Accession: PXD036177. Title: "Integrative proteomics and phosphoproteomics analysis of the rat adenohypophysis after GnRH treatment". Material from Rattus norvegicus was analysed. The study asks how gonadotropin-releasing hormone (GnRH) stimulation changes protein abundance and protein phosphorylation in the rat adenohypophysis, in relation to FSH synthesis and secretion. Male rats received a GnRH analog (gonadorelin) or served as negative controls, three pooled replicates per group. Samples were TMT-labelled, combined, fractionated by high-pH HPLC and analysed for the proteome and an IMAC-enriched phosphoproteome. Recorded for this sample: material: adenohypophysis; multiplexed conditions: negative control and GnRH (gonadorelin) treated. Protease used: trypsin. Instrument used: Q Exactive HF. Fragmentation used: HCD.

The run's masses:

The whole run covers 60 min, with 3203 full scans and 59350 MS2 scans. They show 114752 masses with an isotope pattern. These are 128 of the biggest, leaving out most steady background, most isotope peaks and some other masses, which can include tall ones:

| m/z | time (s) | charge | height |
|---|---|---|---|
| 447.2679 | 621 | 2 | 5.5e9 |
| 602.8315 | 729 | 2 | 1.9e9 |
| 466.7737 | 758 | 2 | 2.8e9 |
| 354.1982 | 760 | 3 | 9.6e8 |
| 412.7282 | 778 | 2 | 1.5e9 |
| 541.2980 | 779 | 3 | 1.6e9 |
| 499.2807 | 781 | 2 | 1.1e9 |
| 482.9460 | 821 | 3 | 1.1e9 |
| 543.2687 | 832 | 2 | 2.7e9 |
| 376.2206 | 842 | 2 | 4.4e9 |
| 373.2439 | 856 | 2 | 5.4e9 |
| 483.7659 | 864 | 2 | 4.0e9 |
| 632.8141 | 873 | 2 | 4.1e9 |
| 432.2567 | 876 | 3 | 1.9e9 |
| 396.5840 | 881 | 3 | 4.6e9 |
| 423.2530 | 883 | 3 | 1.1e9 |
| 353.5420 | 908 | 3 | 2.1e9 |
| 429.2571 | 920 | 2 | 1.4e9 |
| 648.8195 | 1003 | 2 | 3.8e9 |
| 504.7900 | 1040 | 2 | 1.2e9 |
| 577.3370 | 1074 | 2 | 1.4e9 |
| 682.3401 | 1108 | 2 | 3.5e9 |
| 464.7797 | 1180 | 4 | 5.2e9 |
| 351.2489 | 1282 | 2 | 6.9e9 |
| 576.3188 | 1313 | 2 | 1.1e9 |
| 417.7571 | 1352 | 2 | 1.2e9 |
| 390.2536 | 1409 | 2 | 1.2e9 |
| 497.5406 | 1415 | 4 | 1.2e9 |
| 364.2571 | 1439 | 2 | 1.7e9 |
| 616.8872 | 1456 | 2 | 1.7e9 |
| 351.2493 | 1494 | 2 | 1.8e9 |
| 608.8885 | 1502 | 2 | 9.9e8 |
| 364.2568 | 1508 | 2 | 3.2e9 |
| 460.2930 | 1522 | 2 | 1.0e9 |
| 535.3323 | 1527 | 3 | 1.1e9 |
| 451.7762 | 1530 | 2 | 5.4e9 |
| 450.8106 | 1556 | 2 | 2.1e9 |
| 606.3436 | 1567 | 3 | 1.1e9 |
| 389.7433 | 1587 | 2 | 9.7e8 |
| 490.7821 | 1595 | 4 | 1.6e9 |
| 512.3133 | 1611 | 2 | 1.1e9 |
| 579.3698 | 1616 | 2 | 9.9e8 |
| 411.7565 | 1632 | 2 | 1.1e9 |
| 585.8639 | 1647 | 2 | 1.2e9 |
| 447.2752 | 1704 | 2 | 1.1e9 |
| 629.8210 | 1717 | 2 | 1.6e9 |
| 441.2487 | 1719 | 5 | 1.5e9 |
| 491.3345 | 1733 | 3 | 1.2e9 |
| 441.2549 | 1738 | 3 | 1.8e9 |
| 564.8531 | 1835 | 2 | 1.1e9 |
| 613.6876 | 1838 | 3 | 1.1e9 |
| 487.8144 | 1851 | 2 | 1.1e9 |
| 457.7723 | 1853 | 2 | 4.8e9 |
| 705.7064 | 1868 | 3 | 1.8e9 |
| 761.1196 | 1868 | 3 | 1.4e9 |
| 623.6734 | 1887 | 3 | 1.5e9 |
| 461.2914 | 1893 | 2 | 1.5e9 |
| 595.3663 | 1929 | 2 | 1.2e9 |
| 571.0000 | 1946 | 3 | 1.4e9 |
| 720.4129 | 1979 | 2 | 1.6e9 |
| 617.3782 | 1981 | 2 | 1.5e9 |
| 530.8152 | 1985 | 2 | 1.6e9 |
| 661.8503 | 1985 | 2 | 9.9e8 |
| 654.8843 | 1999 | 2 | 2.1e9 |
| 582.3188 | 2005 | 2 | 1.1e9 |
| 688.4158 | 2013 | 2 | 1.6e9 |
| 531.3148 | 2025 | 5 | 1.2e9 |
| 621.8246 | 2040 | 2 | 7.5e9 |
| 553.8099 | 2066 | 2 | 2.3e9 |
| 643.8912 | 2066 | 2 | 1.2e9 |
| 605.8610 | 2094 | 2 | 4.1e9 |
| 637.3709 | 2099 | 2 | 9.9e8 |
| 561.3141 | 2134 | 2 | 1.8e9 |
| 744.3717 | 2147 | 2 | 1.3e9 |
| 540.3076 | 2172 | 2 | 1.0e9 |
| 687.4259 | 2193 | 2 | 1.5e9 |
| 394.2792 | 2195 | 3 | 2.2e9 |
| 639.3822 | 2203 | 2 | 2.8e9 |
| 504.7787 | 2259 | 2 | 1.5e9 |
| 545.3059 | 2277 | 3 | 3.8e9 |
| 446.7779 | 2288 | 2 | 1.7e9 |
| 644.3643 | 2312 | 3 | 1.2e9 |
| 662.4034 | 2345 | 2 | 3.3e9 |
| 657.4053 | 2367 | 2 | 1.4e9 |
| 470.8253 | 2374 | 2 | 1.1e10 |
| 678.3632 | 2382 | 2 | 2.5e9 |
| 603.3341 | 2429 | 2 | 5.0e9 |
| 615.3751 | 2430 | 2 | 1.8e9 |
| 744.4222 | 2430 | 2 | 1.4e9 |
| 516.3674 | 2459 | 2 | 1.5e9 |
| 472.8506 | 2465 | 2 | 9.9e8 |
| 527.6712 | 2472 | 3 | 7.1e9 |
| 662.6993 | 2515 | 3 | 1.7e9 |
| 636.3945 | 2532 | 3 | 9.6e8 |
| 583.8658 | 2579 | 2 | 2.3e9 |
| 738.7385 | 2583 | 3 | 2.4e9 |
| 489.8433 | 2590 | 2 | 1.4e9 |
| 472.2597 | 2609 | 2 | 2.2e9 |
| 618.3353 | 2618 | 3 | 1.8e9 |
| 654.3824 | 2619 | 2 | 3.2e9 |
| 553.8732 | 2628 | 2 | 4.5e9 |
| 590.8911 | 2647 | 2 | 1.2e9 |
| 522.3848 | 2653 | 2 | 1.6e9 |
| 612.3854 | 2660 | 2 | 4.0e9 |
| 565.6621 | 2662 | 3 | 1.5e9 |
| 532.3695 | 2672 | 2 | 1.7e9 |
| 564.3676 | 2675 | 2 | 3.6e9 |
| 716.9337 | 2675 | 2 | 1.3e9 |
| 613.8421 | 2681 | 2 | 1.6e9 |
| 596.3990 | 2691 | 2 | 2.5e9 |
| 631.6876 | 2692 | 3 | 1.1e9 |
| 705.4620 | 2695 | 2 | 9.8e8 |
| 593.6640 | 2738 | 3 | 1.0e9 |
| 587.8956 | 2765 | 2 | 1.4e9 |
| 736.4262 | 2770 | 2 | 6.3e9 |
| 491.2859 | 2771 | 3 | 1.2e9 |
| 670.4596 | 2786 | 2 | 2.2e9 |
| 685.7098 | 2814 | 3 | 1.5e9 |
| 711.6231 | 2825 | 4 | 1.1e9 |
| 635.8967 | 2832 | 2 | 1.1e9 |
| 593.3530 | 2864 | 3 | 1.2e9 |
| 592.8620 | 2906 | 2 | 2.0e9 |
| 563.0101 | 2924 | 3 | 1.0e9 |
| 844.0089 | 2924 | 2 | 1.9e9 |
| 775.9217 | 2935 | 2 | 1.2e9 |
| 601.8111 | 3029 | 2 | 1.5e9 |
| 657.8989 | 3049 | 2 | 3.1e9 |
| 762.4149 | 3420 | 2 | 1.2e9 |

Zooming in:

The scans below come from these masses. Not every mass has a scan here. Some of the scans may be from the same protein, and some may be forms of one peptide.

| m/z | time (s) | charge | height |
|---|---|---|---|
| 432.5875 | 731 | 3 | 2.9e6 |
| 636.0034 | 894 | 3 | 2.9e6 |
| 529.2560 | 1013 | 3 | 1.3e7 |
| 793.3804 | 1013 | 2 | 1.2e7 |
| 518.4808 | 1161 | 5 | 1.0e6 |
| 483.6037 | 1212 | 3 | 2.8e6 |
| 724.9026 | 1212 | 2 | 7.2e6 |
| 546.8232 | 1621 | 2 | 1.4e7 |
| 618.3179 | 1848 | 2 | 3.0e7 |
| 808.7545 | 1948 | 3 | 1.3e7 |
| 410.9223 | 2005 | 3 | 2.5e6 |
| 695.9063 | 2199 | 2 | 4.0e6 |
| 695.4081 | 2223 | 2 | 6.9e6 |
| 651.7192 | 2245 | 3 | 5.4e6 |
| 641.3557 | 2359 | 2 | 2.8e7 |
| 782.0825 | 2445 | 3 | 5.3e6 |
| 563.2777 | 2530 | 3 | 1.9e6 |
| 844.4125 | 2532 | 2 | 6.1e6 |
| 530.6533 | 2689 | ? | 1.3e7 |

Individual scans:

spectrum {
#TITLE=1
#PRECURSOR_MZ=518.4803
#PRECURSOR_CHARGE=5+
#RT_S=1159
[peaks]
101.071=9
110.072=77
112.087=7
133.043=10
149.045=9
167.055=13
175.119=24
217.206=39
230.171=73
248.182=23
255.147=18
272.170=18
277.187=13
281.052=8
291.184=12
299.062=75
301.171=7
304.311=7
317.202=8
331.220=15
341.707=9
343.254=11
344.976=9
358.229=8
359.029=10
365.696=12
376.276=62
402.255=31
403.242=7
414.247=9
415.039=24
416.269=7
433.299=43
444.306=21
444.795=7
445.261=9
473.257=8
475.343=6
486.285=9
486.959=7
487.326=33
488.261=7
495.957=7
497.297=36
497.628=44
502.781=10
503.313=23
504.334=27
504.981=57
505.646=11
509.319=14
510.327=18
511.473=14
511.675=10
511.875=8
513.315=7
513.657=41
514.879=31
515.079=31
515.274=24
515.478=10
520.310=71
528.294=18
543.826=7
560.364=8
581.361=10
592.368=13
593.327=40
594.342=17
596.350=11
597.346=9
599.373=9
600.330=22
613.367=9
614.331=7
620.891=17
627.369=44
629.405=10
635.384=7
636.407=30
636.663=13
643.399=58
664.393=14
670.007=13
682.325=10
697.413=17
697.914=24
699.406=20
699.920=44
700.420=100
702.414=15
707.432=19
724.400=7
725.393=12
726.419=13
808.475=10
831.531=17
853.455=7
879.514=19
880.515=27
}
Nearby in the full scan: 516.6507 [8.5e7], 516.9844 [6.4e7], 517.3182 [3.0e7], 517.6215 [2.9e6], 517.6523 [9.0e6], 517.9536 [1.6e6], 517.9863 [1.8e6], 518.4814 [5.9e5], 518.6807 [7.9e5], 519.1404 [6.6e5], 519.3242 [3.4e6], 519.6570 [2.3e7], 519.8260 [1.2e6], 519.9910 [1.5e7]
Peaks accounted for: 376.28 y1 +K[TMT6plex]; 433.30 y2 +G; 593.33 y3 +C[Carbamidomethyl]; 365.70 y4^2 +H; 682.33 y9^2; 670.01 y13^3; 343.25 b1 +[TMT6plex]-I; 444.31 b2 +T; 581.36 b3 +H; 291.18 b3^2; 341.71 b4^2 +T; 613.37 b7^2 +GEK[TMT6plex]; 495.96 b9^3 +PY; 416.27 y2-NH3; 664.39 b4-H2O; 514.88 precursor-H2O^5; 515.08 precursor-NH3^5; 110.07 immonium H; 133.04 immonium C(cam); 230.17 tag ion
First choice: [TMT6plex]-ITHTGEK[TMT6plex]PYVC[Carbamidomethyl]NHC[Carbamidomethyl]GK[TMT6plex] (almost certain)
Protein: RCG29233 (LOC102546572, A6K963)

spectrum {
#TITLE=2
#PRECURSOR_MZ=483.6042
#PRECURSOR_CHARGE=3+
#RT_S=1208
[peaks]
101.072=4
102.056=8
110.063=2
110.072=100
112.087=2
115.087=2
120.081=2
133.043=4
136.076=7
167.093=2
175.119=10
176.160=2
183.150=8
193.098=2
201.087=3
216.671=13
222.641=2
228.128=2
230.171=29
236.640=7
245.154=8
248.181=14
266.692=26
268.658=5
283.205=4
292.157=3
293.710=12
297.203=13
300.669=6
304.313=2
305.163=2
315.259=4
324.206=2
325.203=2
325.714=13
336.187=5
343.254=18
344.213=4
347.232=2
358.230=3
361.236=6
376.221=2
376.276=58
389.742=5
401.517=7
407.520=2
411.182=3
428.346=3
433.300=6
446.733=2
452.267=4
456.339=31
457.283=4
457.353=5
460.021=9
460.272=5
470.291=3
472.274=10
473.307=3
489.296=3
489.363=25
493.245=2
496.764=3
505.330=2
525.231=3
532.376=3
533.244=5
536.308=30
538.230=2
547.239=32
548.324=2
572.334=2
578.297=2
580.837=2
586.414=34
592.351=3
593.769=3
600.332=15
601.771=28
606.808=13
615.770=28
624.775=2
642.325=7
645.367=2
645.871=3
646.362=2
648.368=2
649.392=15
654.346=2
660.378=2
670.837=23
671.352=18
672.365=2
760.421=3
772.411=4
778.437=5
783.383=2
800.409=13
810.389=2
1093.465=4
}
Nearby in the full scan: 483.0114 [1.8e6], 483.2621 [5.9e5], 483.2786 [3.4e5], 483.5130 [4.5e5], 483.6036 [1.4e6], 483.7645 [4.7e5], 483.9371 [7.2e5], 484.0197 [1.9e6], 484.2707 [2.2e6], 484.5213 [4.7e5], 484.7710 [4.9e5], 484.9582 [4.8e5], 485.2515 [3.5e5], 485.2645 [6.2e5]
Peaks accounted for: 376.28 y1 +K[TMT6plex]; 536.31 y2 +C[Carbamidomethyl]; 268.66 y2^2; 649.39 y3 +L; 325.20 y3^2; 778.44 y4 +E; 344.21 b1 +[TMT6plex]-N; 472.27 b2 +Q; 600.33 b3 +Q; 800.41 b5 +AE; 760.42 y4-H2O; 654.35 b4-NH3; 783.38 b5-NH3; 572.33 a3; 101.07 immonium Q; 102.06 immonium E; 133.04 immonium C(cam); 230.17 tag ion
First choice: [TMT6plex]-NQQAELC[Carbamidomethyl]K[TMT6plex] (almost certain)
Protein: Pituitary homeobox 2 (Pitx2, Q9R0W1)

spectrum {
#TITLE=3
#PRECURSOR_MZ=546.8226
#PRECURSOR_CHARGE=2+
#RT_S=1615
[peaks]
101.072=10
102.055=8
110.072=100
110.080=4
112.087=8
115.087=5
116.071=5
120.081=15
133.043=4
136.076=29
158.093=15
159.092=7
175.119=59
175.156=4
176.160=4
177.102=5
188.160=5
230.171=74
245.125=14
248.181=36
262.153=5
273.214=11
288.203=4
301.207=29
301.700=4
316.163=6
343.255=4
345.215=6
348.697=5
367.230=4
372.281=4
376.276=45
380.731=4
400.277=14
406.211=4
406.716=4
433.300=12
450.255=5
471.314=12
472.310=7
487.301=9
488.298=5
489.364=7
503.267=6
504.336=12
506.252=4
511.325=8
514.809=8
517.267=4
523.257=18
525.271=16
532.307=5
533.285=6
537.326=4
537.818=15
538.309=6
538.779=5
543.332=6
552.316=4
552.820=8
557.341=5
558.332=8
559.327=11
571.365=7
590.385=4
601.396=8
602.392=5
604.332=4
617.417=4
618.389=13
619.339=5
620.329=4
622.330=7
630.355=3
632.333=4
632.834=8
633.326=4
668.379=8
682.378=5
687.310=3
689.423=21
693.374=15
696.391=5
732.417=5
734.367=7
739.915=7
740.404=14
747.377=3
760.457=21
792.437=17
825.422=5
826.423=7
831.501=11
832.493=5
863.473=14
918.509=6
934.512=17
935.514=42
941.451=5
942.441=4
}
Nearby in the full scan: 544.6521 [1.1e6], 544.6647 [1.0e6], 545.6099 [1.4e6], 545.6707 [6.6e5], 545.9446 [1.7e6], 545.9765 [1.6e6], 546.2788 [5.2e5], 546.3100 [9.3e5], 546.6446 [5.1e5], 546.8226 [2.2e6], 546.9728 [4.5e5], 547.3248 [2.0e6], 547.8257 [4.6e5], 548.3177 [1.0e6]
Peaks accounted for: 175.12 y1 +R; 262.15 y2 +S; 622.33 y6; 693.37 y7 +A; 792.44 y8 +V; 301.21 b1 +[TMT6plex]-A; 400.28 b2 +V; 471.31 b3 +A; 618.39 b4 +F; 689.42 b5 +A; 760.46 b6 +A; 831.50 b7 +A; 158.09 y1-NH3; 245.13 y2-NH3; 316.16 y3-NH3; 604.33 y6-H2O; 273.21 a1; 372.28 a2; 590.39 a4; 537.82 precursor-H2O^2; 538.31 precursor-NH3^2; 112.09 immonium R-NH3; 120.08 immonium F; 230.17 tag ion
First choice: [TMT6plex]-AVAFAAASR (almost certain)
Protein: Macoilin (Maco1, Q4V7D3)

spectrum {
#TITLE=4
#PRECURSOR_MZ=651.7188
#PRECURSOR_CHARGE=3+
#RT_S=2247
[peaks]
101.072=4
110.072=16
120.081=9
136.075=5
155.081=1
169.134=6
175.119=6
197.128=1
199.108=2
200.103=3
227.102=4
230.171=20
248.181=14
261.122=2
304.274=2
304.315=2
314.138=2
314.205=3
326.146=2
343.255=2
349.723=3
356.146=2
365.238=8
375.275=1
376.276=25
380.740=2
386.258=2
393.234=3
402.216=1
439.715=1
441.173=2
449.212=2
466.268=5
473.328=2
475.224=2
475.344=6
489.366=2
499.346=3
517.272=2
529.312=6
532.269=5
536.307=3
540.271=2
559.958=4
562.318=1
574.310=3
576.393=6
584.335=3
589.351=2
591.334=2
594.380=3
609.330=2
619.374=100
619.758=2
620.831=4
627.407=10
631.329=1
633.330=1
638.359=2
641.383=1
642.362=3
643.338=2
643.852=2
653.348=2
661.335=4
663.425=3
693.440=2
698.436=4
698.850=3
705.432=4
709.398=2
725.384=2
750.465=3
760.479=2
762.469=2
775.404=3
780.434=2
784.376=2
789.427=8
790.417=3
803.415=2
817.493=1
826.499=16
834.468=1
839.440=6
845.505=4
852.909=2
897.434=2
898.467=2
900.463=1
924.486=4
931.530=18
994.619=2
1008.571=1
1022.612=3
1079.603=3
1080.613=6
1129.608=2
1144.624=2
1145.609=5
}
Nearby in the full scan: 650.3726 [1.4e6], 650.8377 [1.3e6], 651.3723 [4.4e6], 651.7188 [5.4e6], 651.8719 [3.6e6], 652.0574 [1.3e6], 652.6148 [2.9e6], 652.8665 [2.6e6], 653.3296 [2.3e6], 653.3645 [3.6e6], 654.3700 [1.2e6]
Peaks accounted for: 376.28 y1 +K[TMT6plex]; 475.34 y2 +V; 576.39 y3 +T; 705.43 y4 +E; 834.47 y5 +E; 931.53 y6 +P; 466.27 y6^2; 386.26 b2 +[TMT6plex]-VG; 499.35 b3 +L; 627.41 b4 +Q; 698.44 b5 +A; 826.50 b6 +Q; 1022.61 b8 +PV; 994.62 a8; 356.15 int PEE; 101.07 immonium Q; 230.17 tag ion
First choice: [TMT6plex]-VGLQAQPVPEETVK[TMT6plex] (almost certain)
Protein: Ankyrin-3 (Ank3, O70511)

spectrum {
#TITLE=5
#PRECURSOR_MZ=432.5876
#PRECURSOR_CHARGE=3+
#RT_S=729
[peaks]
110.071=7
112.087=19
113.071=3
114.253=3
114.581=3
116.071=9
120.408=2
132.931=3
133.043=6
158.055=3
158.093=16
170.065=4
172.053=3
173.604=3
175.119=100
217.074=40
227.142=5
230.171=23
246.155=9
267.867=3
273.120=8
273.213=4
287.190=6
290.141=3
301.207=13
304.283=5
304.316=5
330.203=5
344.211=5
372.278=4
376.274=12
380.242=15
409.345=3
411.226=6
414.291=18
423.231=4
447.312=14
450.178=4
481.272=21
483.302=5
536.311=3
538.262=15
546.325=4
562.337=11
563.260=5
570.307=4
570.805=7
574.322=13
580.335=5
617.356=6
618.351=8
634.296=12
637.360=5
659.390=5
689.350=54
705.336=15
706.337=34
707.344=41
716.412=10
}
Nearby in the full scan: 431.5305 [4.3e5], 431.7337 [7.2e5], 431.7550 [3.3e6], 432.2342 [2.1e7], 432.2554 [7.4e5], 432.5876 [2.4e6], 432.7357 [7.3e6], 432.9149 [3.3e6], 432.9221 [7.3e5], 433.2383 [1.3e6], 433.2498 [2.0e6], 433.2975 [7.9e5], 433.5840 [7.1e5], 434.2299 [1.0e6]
Peaks accounted for: 376.27 y1 +K[TMT6plex]; 447.31 y2 +A; 562.34 y3 +D; 659.39 y4 +P; 330.20 y4^2; 716.41 y5 +G; 344.21 b1 +[TMT6plex]-N; 481.27 b2 +H; 580.34 b3 +V; 637.36 b4 +G; 110.07 immonium H; 230.17 tag ion
First choice: [TMT6plex]-NHVGPDAK[TMT6plex] (highly likely)
Protein: Kelch domain containing 4 (Klhdc4, D3ZU48)

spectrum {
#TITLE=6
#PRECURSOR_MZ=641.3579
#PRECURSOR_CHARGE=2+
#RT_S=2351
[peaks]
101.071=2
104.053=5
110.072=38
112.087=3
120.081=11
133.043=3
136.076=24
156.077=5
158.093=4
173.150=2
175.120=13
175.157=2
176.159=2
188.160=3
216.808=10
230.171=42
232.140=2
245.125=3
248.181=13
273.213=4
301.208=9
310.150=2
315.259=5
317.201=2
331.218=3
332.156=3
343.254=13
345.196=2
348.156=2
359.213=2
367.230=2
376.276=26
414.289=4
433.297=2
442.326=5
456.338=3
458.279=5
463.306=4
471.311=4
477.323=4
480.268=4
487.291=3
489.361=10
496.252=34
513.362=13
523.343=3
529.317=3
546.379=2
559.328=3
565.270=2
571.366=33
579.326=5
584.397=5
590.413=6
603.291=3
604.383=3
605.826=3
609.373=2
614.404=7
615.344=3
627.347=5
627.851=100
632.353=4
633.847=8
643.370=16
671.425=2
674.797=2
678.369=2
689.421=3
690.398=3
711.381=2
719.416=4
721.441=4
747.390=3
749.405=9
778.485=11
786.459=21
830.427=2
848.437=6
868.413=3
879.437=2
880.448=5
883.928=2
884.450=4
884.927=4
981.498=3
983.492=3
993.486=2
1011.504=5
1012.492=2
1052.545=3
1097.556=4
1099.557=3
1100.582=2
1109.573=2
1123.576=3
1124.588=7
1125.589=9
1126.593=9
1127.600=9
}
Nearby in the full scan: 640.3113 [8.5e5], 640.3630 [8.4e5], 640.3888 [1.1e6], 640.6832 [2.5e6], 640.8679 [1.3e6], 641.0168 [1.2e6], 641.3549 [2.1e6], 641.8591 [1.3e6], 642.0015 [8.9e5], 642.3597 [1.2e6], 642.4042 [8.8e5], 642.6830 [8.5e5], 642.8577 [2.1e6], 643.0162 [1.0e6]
Peaks accounted for: 175.12 y1 +R; 496.25 y4 +FSS; 868.41 y8; 981.50 y9 +L; 301.21 b1 +[TMT6plex]-A; 414.29 b2 +L; 471.31 b3 +G; 584.40 b4 +L; 671.43 b5 +S; 786.46 b6 +N[Deamidated]; 158.09 y1-NH3; 245.13 y2-NH3; 332.16 y3-NH3; 273.21 a1; 632.35 precursor-H2O^2; 112.09 immonium R-NH3; 120.08 immonium F; 230.17 tag ion
First choice: [TMT6plex]-ALGLSN[Deamidated]FSSR (almost certain)
Protein: Aldo-keto reductase family 1 member A1 (Akr1a1, P51635)

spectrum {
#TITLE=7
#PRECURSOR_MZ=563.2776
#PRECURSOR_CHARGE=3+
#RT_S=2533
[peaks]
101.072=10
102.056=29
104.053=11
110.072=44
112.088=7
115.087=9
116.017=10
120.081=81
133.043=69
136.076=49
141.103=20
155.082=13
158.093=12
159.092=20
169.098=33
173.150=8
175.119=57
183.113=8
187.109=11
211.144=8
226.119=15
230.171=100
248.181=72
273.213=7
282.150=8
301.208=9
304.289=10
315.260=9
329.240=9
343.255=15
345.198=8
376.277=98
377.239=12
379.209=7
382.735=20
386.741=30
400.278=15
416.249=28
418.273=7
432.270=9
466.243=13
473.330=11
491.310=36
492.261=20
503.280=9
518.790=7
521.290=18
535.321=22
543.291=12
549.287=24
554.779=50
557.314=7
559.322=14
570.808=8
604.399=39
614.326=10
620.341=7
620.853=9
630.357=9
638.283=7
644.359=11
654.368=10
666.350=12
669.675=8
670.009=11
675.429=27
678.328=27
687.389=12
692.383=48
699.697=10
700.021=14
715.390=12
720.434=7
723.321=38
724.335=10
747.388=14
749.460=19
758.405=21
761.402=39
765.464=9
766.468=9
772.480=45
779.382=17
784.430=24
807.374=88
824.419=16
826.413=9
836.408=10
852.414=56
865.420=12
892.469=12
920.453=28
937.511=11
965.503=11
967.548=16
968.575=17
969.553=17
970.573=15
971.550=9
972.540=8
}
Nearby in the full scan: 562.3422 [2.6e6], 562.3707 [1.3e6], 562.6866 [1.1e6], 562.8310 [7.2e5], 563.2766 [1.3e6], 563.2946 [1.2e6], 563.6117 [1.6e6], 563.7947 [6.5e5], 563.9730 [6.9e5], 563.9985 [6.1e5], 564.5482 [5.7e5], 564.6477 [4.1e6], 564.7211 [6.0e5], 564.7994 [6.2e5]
Peaks accounted for: 175.12 y1 +R; 379.21 y3 +GF; 466.24 y4 +S; 282.15 y5^2 +P; 723.32 y6 +C[Carbamidomethyl]; 836.41 y7 +L; 343.26 b1 +[TMT6plex]-I; 400.28 b2 +G; 692.38 b4 +YE; 852.41 b5 +C[Carbamidomethyl]; 965.50 b6 +L; 158.09 y1-NH3; 315.26 a1; 824.42 a5; 102.06 immonium E; 112.09 immonium R-NH3; 120.08 immonium F; 133.04 immonium C(cam); 136.08 immonium Y; 230.17 tag ion
First choice: [TMT6plex]-IGYEC[Carbamidomethyl]LC[Carbamidomethyl]PSGFR (almost certain)
Protein: Low-density lipoprotein receptor (Ldlr, P35952)

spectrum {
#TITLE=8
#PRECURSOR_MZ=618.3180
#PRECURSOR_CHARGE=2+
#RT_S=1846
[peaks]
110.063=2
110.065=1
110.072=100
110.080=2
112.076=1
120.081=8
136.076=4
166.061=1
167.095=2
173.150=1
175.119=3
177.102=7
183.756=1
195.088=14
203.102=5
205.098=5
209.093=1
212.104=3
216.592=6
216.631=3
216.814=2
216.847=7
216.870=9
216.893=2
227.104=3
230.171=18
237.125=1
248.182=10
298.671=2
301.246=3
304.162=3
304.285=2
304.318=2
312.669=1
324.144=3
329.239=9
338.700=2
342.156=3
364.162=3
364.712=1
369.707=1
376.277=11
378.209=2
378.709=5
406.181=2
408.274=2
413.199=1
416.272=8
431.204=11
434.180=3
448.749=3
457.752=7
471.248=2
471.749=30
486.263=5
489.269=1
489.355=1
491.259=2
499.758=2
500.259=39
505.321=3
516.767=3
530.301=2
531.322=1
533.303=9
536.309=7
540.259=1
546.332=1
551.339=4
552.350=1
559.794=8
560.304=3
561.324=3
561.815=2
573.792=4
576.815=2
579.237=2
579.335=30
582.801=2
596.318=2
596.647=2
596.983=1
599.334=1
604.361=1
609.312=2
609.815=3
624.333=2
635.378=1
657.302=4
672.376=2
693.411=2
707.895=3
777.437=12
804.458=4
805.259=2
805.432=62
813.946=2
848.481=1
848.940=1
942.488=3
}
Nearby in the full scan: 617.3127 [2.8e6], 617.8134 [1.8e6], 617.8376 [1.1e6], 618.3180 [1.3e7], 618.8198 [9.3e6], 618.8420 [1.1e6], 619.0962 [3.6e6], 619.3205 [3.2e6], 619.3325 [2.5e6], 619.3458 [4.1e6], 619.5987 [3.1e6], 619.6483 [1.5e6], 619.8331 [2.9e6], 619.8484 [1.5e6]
Peaks accounted for: 237.13 y2 +FA; 431.20 y4 +HG; 657.30 y6 +PE; 329.24 b1 +[TMT6plex]-V; 416.27 b2 +S; 579.34 b3 +Y; 805.43 b5 +PE; 942.49 b6 +H; 471.75 b6^2; 500.26 b7^2 +G; 573.79 b8^2 +F; 561.32 b3-H2O; 491.26 b7-H2O^2; 301.25 a1; 551.34 a3; 777.44 a5; 609.31 precursor-H2O^2; 167.10 int HG-CO; 177.10 int GF-CO; 195.09 int HG; 205.10 int GF; 209.09 int PE-H2O; 227.10 int PE; 342.16 int HGF; 364.16 int PEH; 110.07 immonium H; 120.08 immonium F; 136.08 immonium Y; 230.17 tag ion
First choice: [TMT6plex]-VSYPEHGFA (almost certain)
Protein: Type 2 phosphatidylinositol 4,5-bisphosphate 4-phosphatase (Pip4p2, Q4V888)

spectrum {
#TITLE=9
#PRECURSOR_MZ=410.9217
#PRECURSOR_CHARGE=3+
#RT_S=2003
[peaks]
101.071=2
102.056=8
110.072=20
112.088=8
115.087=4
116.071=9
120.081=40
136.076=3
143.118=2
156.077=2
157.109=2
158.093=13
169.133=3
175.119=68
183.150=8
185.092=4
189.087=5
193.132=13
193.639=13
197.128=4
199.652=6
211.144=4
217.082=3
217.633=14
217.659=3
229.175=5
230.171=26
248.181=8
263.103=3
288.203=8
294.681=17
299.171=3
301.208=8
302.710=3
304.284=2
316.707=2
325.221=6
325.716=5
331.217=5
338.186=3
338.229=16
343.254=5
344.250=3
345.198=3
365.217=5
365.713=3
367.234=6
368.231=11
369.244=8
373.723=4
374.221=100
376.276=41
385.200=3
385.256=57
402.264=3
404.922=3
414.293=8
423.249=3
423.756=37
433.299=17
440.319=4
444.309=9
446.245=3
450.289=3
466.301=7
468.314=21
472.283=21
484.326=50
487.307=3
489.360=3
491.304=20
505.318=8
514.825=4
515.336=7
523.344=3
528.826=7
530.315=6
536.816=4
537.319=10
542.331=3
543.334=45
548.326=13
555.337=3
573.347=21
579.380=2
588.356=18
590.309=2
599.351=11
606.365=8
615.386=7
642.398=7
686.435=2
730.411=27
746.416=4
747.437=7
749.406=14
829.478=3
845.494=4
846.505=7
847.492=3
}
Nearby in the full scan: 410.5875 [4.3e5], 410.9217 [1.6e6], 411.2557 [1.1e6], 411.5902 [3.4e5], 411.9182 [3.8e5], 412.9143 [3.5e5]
Peaks accounted for: 175.12 y1 +R; 288.20 y2 +I; 385.26 y3 +P; 193.13 y3^2; 484.33 y4 +V; 599.35 y5 +D; 746.42 y6 +F; 845.49 y7 +V; 423.25 y7^2; 193.64 b1^2 +[TMT6plex]-R; 316.71 b3^2 +VF; 747.44 b4 +D; 374.22 b4^2; 846.51 b5 +V; 423.76 b5^2; 472.28 b6^2 +P; 528.83 b7^2 +I; 157.11 y1-H2O; 158.09 y1-NH3; 368.23 y3-NH3; 468.31 b2-NH3; 615.39 b3-NH3; 730.41 b4-NH3; 365.22 b4-H2O^2; 829.48 b5-NH3; 404.92 precursor-H2O^3; 169.13 int VP-CO; 183.15 int PI-CO; 197.13 int VP; 211.14 int PI; 263.10 int FD; 112.09 immonium R-NH3; 120.08 immonium F; 230.17 tag ion
First choice: [TMT6plex]-RVFDVPIR (almost certain)
Protein: F-box only protein 3 (Fbxo3, D4ABP9)

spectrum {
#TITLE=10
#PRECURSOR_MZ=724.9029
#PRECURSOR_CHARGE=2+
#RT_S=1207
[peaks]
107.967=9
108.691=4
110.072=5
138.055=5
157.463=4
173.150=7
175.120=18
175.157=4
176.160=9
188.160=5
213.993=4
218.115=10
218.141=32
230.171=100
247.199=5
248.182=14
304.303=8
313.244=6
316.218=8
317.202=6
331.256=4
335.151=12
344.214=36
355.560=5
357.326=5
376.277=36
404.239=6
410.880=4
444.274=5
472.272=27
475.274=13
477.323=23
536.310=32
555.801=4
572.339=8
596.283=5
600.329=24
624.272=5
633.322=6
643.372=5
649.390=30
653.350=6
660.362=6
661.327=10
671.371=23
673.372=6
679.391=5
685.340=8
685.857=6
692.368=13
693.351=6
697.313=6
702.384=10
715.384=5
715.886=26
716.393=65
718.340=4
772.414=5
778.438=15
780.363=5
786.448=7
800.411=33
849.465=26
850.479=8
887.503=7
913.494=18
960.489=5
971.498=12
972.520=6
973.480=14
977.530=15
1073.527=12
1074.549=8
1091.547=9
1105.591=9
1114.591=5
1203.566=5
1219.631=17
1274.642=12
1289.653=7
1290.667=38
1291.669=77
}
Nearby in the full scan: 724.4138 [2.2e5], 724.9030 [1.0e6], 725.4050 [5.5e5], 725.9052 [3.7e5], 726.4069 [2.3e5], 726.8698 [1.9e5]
Same neutral mass as scan 2, at another charge and at about the same time. Recurring here: that scan's b1, b2, b3, b5, y1, y2, y3 and y4.
Peaks accounted for: 376.28 y1 +K[TMT6plex]; 536.31 y2 +C[Carbamidomethyl]; 649.39 y3 +L; 778.44 y4 +E; 849.47 y5 +A; 977.53 y6 +Q; 1105.59 y7 +Q; 344.21 b1 +[TMT6plex]-N; 472.27 b2 +Q; 600.33 b3 +Q; 671.37 b4 +A; 800.41 b5 +E; 913.49 b6 +L; 1073.53 b7 +C[Carbamidomethyl]; 653.35 b4-H2O; 316.22 a1; 444.27 a2; 572.34 a3; 643.37 a4; 772.41 a5; 716.39 precursor-NH3^2; 230.17 tag ion
First choice: [TMT6plex]-NQQAELC[Carbamidomethyl]K[TMT6plex] (almost certain)
Protein: Pituitary homeobox 2 (Pitx2, Q9R0W1)
Further peaks fit a co-eluting peptide: [TMT6plex]-SSAPTITPEC[Carbamidomethyl]R [z=2] - 175.12 y1; 335.15 y2; 475.27 b3; 673.37 b5; 887.50 b7; 973.48 y8

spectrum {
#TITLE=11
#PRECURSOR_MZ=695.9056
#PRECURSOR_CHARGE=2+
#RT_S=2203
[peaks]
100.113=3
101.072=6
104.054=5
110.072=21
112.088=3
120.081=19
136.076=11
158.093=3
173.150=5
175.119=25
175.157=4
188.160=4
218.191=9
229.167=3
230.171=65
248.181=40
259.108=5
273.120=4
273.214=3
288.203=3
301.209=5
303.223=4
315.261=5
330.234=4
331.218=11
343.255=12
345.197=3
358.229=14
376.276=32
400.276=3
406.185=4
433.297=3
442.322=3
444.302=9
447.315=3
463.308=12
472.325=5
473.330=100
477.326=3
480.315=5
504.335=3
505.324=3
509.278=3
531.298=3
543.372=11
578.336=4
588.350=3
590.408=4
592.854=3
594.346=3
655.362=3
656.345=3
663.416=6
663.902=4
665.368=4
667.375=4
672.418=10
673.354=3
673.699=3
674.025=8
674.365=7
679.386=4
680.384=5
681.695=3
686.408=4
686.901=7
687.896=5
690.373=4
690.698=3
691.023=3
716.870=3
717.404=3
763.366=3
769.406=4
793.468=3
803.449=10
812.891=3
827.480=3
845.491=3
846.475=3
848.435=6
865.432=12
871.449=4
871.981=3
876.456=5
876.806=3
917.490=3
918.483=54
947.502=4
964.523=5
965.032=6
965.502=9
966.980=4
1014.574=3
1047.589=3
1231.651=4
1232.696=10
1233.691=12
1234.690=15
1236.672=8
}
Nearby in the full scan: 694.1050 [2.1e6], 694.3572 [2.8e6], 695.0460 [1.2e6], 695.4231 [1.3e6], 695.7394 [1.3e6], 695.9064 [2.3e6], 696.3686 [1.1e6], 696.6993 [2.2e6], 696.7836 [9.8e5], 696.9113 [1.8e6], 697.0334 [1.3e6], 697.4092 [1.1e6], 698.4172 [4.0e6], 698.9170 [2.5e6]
Peaks accounted for: 376.28 y1 +K[TMT6plex]; 473.33 y2 +P; 588.35 y3 +D; 848.44 y5 +EM; 947.50 y6 +V; 331.22 b1 +[TMT6plex]-T; 444.30 b2 +L; 543.37 b3 +V; 672.42 b4 +E; 803.45 b5 +M; 918.48 b6 +D; 303.22 a1; 686.90 precursor-H2O^2; 104.05 immonium M; 230.17 tag ion
First choice: [TMT6plex]-TLVEMDPK[TMT6plex] (almost certain)
Protein: Kelch domain containing 4 (Klhdc4, D3ZU48)

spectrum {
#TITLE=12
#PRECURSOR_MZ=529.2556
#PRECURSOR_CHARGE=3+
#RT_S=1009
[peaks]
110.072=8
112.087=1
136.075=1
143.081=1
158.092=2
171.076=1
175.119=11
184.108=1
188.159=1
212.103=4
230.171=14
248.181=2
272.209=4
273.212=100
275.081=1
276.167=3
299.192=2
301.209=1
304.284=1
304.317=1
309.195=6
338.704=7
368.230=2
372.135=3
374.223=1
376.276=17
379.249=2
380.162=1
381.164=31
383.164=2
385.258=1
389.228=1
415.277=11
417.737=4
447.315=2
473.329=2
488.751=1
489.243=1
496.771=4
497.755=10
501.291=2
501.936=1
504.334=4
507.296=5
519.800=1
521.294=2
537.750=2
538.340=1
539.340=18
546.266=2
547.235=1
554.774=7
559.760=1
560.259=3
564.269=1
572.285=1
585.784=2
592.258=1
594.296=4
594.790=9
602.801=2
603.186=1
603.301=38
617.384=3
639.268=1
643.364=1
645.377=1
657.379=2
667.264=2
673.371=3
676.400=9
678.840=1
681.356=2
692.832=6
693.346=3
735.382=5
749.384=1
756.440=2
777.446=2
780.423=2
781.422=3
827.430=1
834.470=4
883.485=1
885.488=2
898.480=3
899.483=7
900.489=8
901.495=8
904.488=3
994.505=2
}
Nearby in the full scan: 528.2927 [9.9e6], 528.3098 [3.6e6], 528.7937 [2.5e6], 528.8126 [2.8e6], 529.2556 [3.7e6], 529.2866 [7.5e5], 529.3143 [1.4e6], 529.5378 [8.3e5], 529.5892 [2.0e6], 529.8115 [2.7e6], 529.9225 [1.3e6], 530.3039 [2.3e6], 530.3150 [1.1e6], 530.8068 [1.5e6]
Peaks accounted for: 376.28 y1 +K[TMT6plex]; 539.34 y2 +Y; 676.40 y3 +H; 338.70 y3^2; 777.45 y4 +T; 389.23 y4^2; 834.47 y5 +G; 417.74 y5^2; 994.51 y6 +C[Carbamidomethyl]; 497.76 y6^2; 554.77 y7^2 +N; 603.30 y8^2 +P; 381.16 b1 +[TMT6plex]-C[Trioxidation]; 592.26 b3 +PN; 488.75 y6-H2O^2; 489.24 y6-NH3^2; 546.27 y7-NH3^2; 594.30 y8-H2O^2; 594.79 y8-NH3^2; 564.27 a3; 372.14 int PNC[Carbamidomethyl]; 667.26 int PNC[Carbamidomethyl]GTH; 110.07 immonium H; 136.08 immonium Y; 230.17 tag ion
First choice: [TMT6plex]-C[Trioxidation]PNC[Carbamidomethyl]GTHYK[TMT6plex] (highly likely)
Protein: Cytochrome c oxidase subunit 5B, mitochondrial (Cox5b, P12075)

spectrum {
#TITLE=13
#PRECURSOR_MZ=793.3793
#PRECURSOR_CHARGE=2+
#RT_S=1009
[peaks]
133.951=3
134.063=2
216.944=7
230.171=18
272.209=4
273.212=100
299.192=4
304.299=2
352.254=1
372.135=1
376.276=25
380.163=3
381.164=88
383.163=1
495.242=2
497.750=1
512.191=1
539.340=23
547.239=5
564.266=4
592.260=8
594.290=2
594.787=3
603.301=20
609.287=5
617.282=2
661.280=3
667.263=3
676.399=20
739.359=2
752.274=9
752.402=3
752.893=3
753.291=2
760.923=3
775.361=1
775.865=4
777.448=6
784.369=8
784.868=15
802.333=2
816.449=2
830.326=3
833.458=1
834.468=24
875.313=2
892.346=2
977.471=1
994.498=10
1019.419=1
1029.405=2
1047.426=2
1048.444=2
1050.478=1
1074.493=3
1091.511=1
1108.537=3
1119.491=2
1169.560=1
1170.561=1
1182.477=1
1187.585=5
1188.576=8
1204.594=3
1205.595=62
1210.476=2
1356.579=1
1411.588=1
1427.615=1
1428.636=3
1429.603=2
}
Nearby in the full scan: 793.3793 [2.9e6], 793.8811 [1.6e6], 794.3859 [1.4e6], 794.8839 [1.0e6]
Same neutral mass as scan 12, at another charge and at about the same time. Shared peaks include scan 12's y1, y2, y3, y4, y5, y6, y6^2 and y8^2.
Peaks accounted for: 376.28 y1 +K[TMT6plex]; 539.34 y2 +Y; 676.40 y3 +H; 777.45 y4 +T; 834.47 y5 +G; 994.50 y6 +C[Carbamidomethyl]; 497.75 y6^2; 1108.54 y7 +N; 1205.60 y8 +P; 603.30 y8^2; 381.16 b1 +[TMT6plex]-C[Trioxidation]; 592.26 b3 +PN; 1047.43 b7; 1210.48 b8 +Y; 816.45 y5-H2O; 977.47 y6-NH3; 1091.51 y7-NH3; 1187.59 y8-H2O; 1188.58 y8-NH3; 594.29 y8-H2O^2; 594.79 y8-NH3^2; 892.35 b6-H2O; 1029.41 b7-H2O; 564.27 a3; 1019.42 a7; 784.37 precursor-H2O^2; 784.87 precursor-NH3^2; 372.14 int PNC[Carbamidomethyl]; 667.26 int PNC[Carbamidomethyl]GTH; 230.17 tag ion
First choice: [TMT6plex]-C[Trioxidation]PNC[Carbamidomethyl]GTHYK[TMT6plex] (highly likely)
Protein: Cytochrome c oxidase subunit 5B, mitochondrial (Cox5b, P12075)

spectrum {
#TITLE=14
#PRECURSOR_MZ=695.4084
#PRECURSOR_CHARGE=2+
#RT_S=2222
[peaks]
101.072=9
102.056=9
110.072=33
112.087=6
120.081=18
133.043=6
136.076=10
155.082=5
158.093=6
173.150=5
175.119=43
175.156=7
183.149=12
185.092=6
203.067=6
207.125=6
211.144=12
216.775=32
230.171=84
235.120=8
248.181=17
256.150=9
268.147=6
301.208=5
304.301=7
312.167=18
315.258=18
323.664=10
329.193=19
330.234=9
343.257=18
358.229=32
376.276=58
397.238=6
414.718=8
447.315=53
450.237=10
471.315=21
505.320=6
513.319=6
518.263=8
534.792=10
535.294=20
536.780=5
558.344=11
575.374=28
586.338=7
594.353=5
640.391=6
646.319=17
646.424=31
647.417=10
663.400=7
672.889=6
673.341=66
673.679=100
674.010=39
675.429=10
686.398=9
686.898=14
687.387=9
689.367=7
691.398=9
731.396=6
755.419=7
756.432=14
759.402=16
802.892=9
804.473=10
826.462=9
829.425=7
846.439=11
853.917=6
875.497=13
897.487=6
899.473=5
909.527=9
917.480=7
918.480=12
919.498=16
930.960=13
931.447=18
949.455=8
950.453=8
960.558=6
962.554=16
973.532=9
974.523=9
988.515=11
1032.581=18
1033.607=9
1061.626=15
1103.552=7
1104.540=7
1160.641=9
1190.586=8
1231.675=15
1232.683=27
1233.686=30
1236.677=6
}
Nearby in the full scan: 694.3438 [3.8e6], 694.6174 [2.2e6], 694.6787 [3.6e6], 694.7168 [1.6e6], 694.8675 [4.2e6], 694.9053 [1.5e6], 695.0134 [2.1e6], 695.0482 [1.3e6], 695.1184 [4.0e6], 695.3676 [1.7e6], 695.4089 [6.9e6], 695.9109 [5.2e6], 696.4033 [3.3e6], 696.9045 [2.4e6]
Peaks accounted for: 175.12 y1 +R; 329.19 y3 +PG; 586.34 y6 +TGV; 756.43 y8 +GI; 919.50 y9 +Y; 1032.58 y10 +L; 358.23 b1 +[TMT6plex]-Q; 471.32 b2 +L; 691.40 b4 +YG; 804.47 b5 +I; 962.55 b7 +TG; 1061.63 b8 +V; 158.09 y1-NH3; 312.17 y3-NH3; 330.23 a1; 663.40 a4; 686.40 precursor-H2O^2; 686.90 precursor-NH3^2; 101.07 immonium Q; 112.09 immonium R-NH3; 136.08 immonium Y; 230.17 tag ion
First choice: [TMT6plex]-QLYGITGVPGR (almost certain)
Protein: Complement C8 gamma chain (C8g, A0A8I5ZP72)

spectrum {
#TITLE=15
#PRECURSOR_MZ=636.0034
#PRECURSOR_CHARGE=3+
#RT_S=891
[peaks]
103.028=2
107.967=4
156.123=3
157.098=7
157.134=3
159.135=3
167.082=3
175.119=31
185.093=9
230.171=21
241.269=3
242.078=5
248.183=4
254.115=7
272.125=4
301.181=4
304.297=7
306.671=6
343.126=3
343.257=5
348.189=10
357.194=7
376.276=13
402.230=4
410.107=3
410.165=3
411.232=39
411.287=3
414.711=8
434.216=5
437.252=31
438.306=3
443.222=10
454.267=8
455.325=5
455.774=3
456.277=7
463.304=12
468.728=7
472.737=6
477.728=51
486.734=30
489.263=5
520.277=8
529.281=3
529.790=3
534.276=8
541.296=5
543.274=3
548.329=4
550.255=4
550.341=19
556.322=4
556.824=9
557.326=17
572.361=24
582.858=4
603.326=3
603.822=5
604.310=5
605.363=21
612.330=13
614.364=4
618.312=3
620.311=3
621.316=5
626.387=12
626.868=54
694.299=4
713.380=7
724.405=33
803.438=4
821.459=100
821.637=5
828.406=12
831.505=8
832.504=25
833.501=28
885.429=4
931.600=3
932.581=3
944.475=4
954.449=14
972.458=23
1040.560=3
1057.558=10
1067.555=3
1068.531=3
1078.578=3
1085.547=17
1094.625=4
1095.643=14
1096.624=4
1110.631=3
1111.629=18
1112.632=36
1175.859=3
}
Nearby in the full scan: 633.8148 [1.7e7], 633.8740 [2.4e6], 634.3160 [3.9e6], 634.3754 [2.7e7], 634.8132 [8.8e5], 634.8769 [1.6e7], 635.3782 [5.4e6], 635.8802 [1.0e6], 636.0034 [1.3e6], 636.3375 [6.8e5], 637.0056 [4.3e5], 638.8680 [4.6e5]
Peaks accounted for: 376.28 y1 +K[TMT6plex]; 463.30 y2 +S; 550.34 y3 +S; 724.41 y5 +SS; 821.46 y6 +P; 411.23 y6^2; 454.27 b2 +[TMT6plex]-SH; 541.30 b3 +S; 612.33 b4 +A; 306.67 b4^2; 713.38 b5 +T; 357.19 b5^2; 828.41 b6 +N[Deamidated]; 414.71 b6^2; 885.43 b7 +G; 443.22 b7^2; 972.46 b8 +S; 486.73 b8^2; 1085.55 b9 +I; 543.27 b9^2; 803.44 y6-H2O; 402.23 y6-H2O^2; 348.19 b5-H2O^2; 434.22 b7-H2O^2; 954.45 b8-H2O; 477.73 b8-H2O^2; 1068.53 b9-NH3; 534.28 b9-H2O^2; 157.10 int PS-CO; 167.08 int PS-H2O; 185.09 int PS; 254.12 int PSS-H2O; 272.13 int PSS; 230.17 tag ion
First choice: [TMT6plex]-SHSATN[Deamidated]GSIPSSSSK[TMT6plex] (almost certain)
Protein: Macoilin (Maco1, Q4V7D3)

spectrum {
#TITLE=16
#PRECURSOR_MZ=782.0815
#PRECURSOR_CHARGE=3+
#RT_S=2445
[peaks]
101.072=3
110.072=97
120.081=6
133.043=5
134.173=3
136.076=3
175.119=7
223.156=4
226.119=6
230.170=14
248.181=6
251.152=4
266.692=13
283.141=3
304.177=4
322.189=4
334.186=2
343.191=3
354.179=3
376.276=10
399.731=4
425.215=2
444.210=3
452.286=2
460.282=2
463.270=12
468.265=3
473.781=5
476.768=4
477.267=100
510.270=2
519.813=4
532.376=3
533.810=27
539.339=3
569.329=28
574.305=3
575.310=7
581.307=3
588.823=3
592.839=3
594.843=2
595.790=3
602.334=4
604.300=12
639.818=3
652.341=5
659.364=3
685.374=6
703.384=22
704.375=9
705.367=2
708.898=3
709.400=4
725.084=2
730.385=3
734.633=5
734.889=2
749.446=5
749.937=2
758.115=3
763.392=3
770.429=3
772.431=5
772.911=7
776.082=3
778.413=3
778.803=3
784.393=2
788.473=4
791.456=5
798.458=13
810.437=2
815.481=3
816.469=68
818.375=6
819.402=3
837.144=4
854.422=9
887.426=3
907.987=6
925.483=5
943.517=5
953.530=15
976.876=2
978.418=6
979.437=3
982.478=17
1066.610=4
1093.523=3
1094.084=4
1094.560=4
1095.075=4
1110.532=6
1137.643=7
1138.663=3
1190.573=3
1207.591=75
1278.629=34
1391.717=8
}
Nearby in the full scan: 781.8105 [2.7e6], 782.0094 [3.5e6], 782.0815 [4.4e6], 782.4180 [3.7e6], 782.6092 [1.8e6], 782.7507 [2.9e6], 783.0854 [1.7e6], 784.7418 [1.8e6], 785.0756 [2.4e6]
Peaks accounted for: 175.12 y1 +R; 322.19 y2 +F; 510.27 y4 +ST; 581.31 y5 +A; 652.34 y6 +A; 854.42 y8 +AM; 982.48 y10 +GA; 1110.53 y11 +Q; 1207.59 y12 +P; 604.30 y12^2; 1278.63 y13 +A; 639.82 y13^2; 1391.72 y14 +I; 602.33 b4; 703.38 b5 +T; 816.47 b6 +L; 953.53 b7 +H; 477.27 b7^2; 1066.61 b8 +I; 533.81 b8^2; 1137.64 b9 +A; 569.33 b9^2; 304.18 y2-H2O; 1093.52 y11-NH3; 1190.57 y12-NH3; 595.79 y12-NH3^2; 685.37 b5-H2O; 798.46 b6-H2O; 468.27 b7-H2O^2; 772.43 b14-H2O^2; 772.91 b14-NH3^2; 788.47 a6; 776.08 precursor-H2O^3; 223.16 int LH-CO; 226.12 int PQ; 251.15 int LH; 283.14 int PQG; 354.18 int APQG; 425.22 int PQGAA; 101.07 immonium Q; 110.07 immonium H; 120.08 immonium F; 230.17 tag ion
First choice: [TMT6plex]-AEATTLHIAPQGAAMAASTFR (almost certain)
Protein: Complement C8 gamma chain (C8g, A0A8I5ZP72)

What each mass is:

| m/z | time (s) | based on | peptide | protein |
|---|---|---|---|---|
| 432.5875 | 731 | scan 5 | [TMT6plex]-NHVGPDAK[TMT6plex] | Klhdc4 |
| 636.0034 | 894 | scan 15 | [TMT6plex]-SHSATN[Deamidated]GSIPSSSSK[TMT6plex] | Maco1 |
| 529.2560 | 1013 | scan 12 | [TMT6plex]-C[Trioxidation]PNC[Carbamidomethyl]GTHYK[TMT6plex] | Cox5b |
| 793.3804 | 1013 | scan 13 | [TMT6plex]-C[Trioxidation]PNC[Carbamidomethyl]GTHYK[TMT6plex] | Cox5b |
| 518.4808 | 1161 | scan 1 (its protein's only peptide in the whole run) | [TMT6plex]-ITHTGEK[TMT6plex]PYVC[Carbamidomethyl]NHC[Carbamidomethyl]GK[TMT6plex] | RCG29233 (A6K963) (rests on one peptide) |
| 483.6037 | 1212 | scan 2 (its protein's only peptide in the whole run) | [TMT6plex]-NQQAELC[Carbamidomethyl]K[TMT6plex] | Pitx2 (rests on one peptide) |
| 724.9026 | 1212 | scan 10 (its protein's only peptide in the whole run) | [TMT6plex]-NQQAELC[Carbamidomethyl]K[TMT6plex] | Pitx2 (rests on one peptide) |
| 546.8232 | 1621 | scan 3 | [TMT6plex]-AVAFAAASR | Maco1 |
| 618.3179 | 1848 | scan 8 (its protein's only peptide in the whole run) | [TMT6plex]-VSYPEHGFA | Pip4p2 (rests on one peptide) |
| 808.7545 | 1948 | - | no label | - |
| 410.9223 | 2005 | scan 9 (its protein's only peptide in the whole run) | [TMT6plex]-RVFDVPIR | Fbxo3 (rests on one peptide) |
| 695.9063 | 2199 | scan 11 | [TMT6plex]-TLVEMDPK[TMT6plex] | Klhdc4 |
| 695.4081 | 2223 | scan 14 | [TMT6plex]-QLYGITGVPGR | C8g |
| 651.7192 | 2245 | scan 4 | [TMT6plex]-VGLQAQPVPEETVK[TMT6plex] | Ank3 |
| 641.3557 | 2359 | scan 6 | [TMT6plex]-ALGLSN[Deamidated]FSSR | Akr1a1 |
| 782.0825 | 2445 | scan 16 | [TMT6plex]-AEATTLHIAPQGAAMAASTFR | C8g |
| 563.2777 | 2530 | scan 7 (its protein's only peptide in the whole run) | [TMT6plex]-IGYEC[Carbamidomethyl]LC[Carbamidomethyl]PSGFR | Ldlr (rests on one peptide) |
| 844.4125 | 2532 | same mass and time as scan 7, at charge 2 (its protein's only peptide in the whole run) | [TMT6plex]-IGYEC[Carbamidomethyl]LC[Carbamidomethyl]PSGFR | Ldlr (rests on one peptide) |
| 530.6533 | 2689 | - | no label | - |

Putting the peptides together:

- Scans 3 and 15: 2 peptides of Macoilin (Maco1, Q4V7D3). These scans cover residues 335-349 and 491-499 of its 664 residues.
- Scans 5 and 11: 2 peptides of Kelch domain containing 4 (Klhdc4, D3ZU48). These scans cover residues 565-572 and 643-650 of its 678 residues.
- Scans 14 and 16: 2 peptides of Complement C8 gamma chain (C8g, A0A8I5ZP72). These scans cover residues 106-126 and 137-147 of its 325 residues.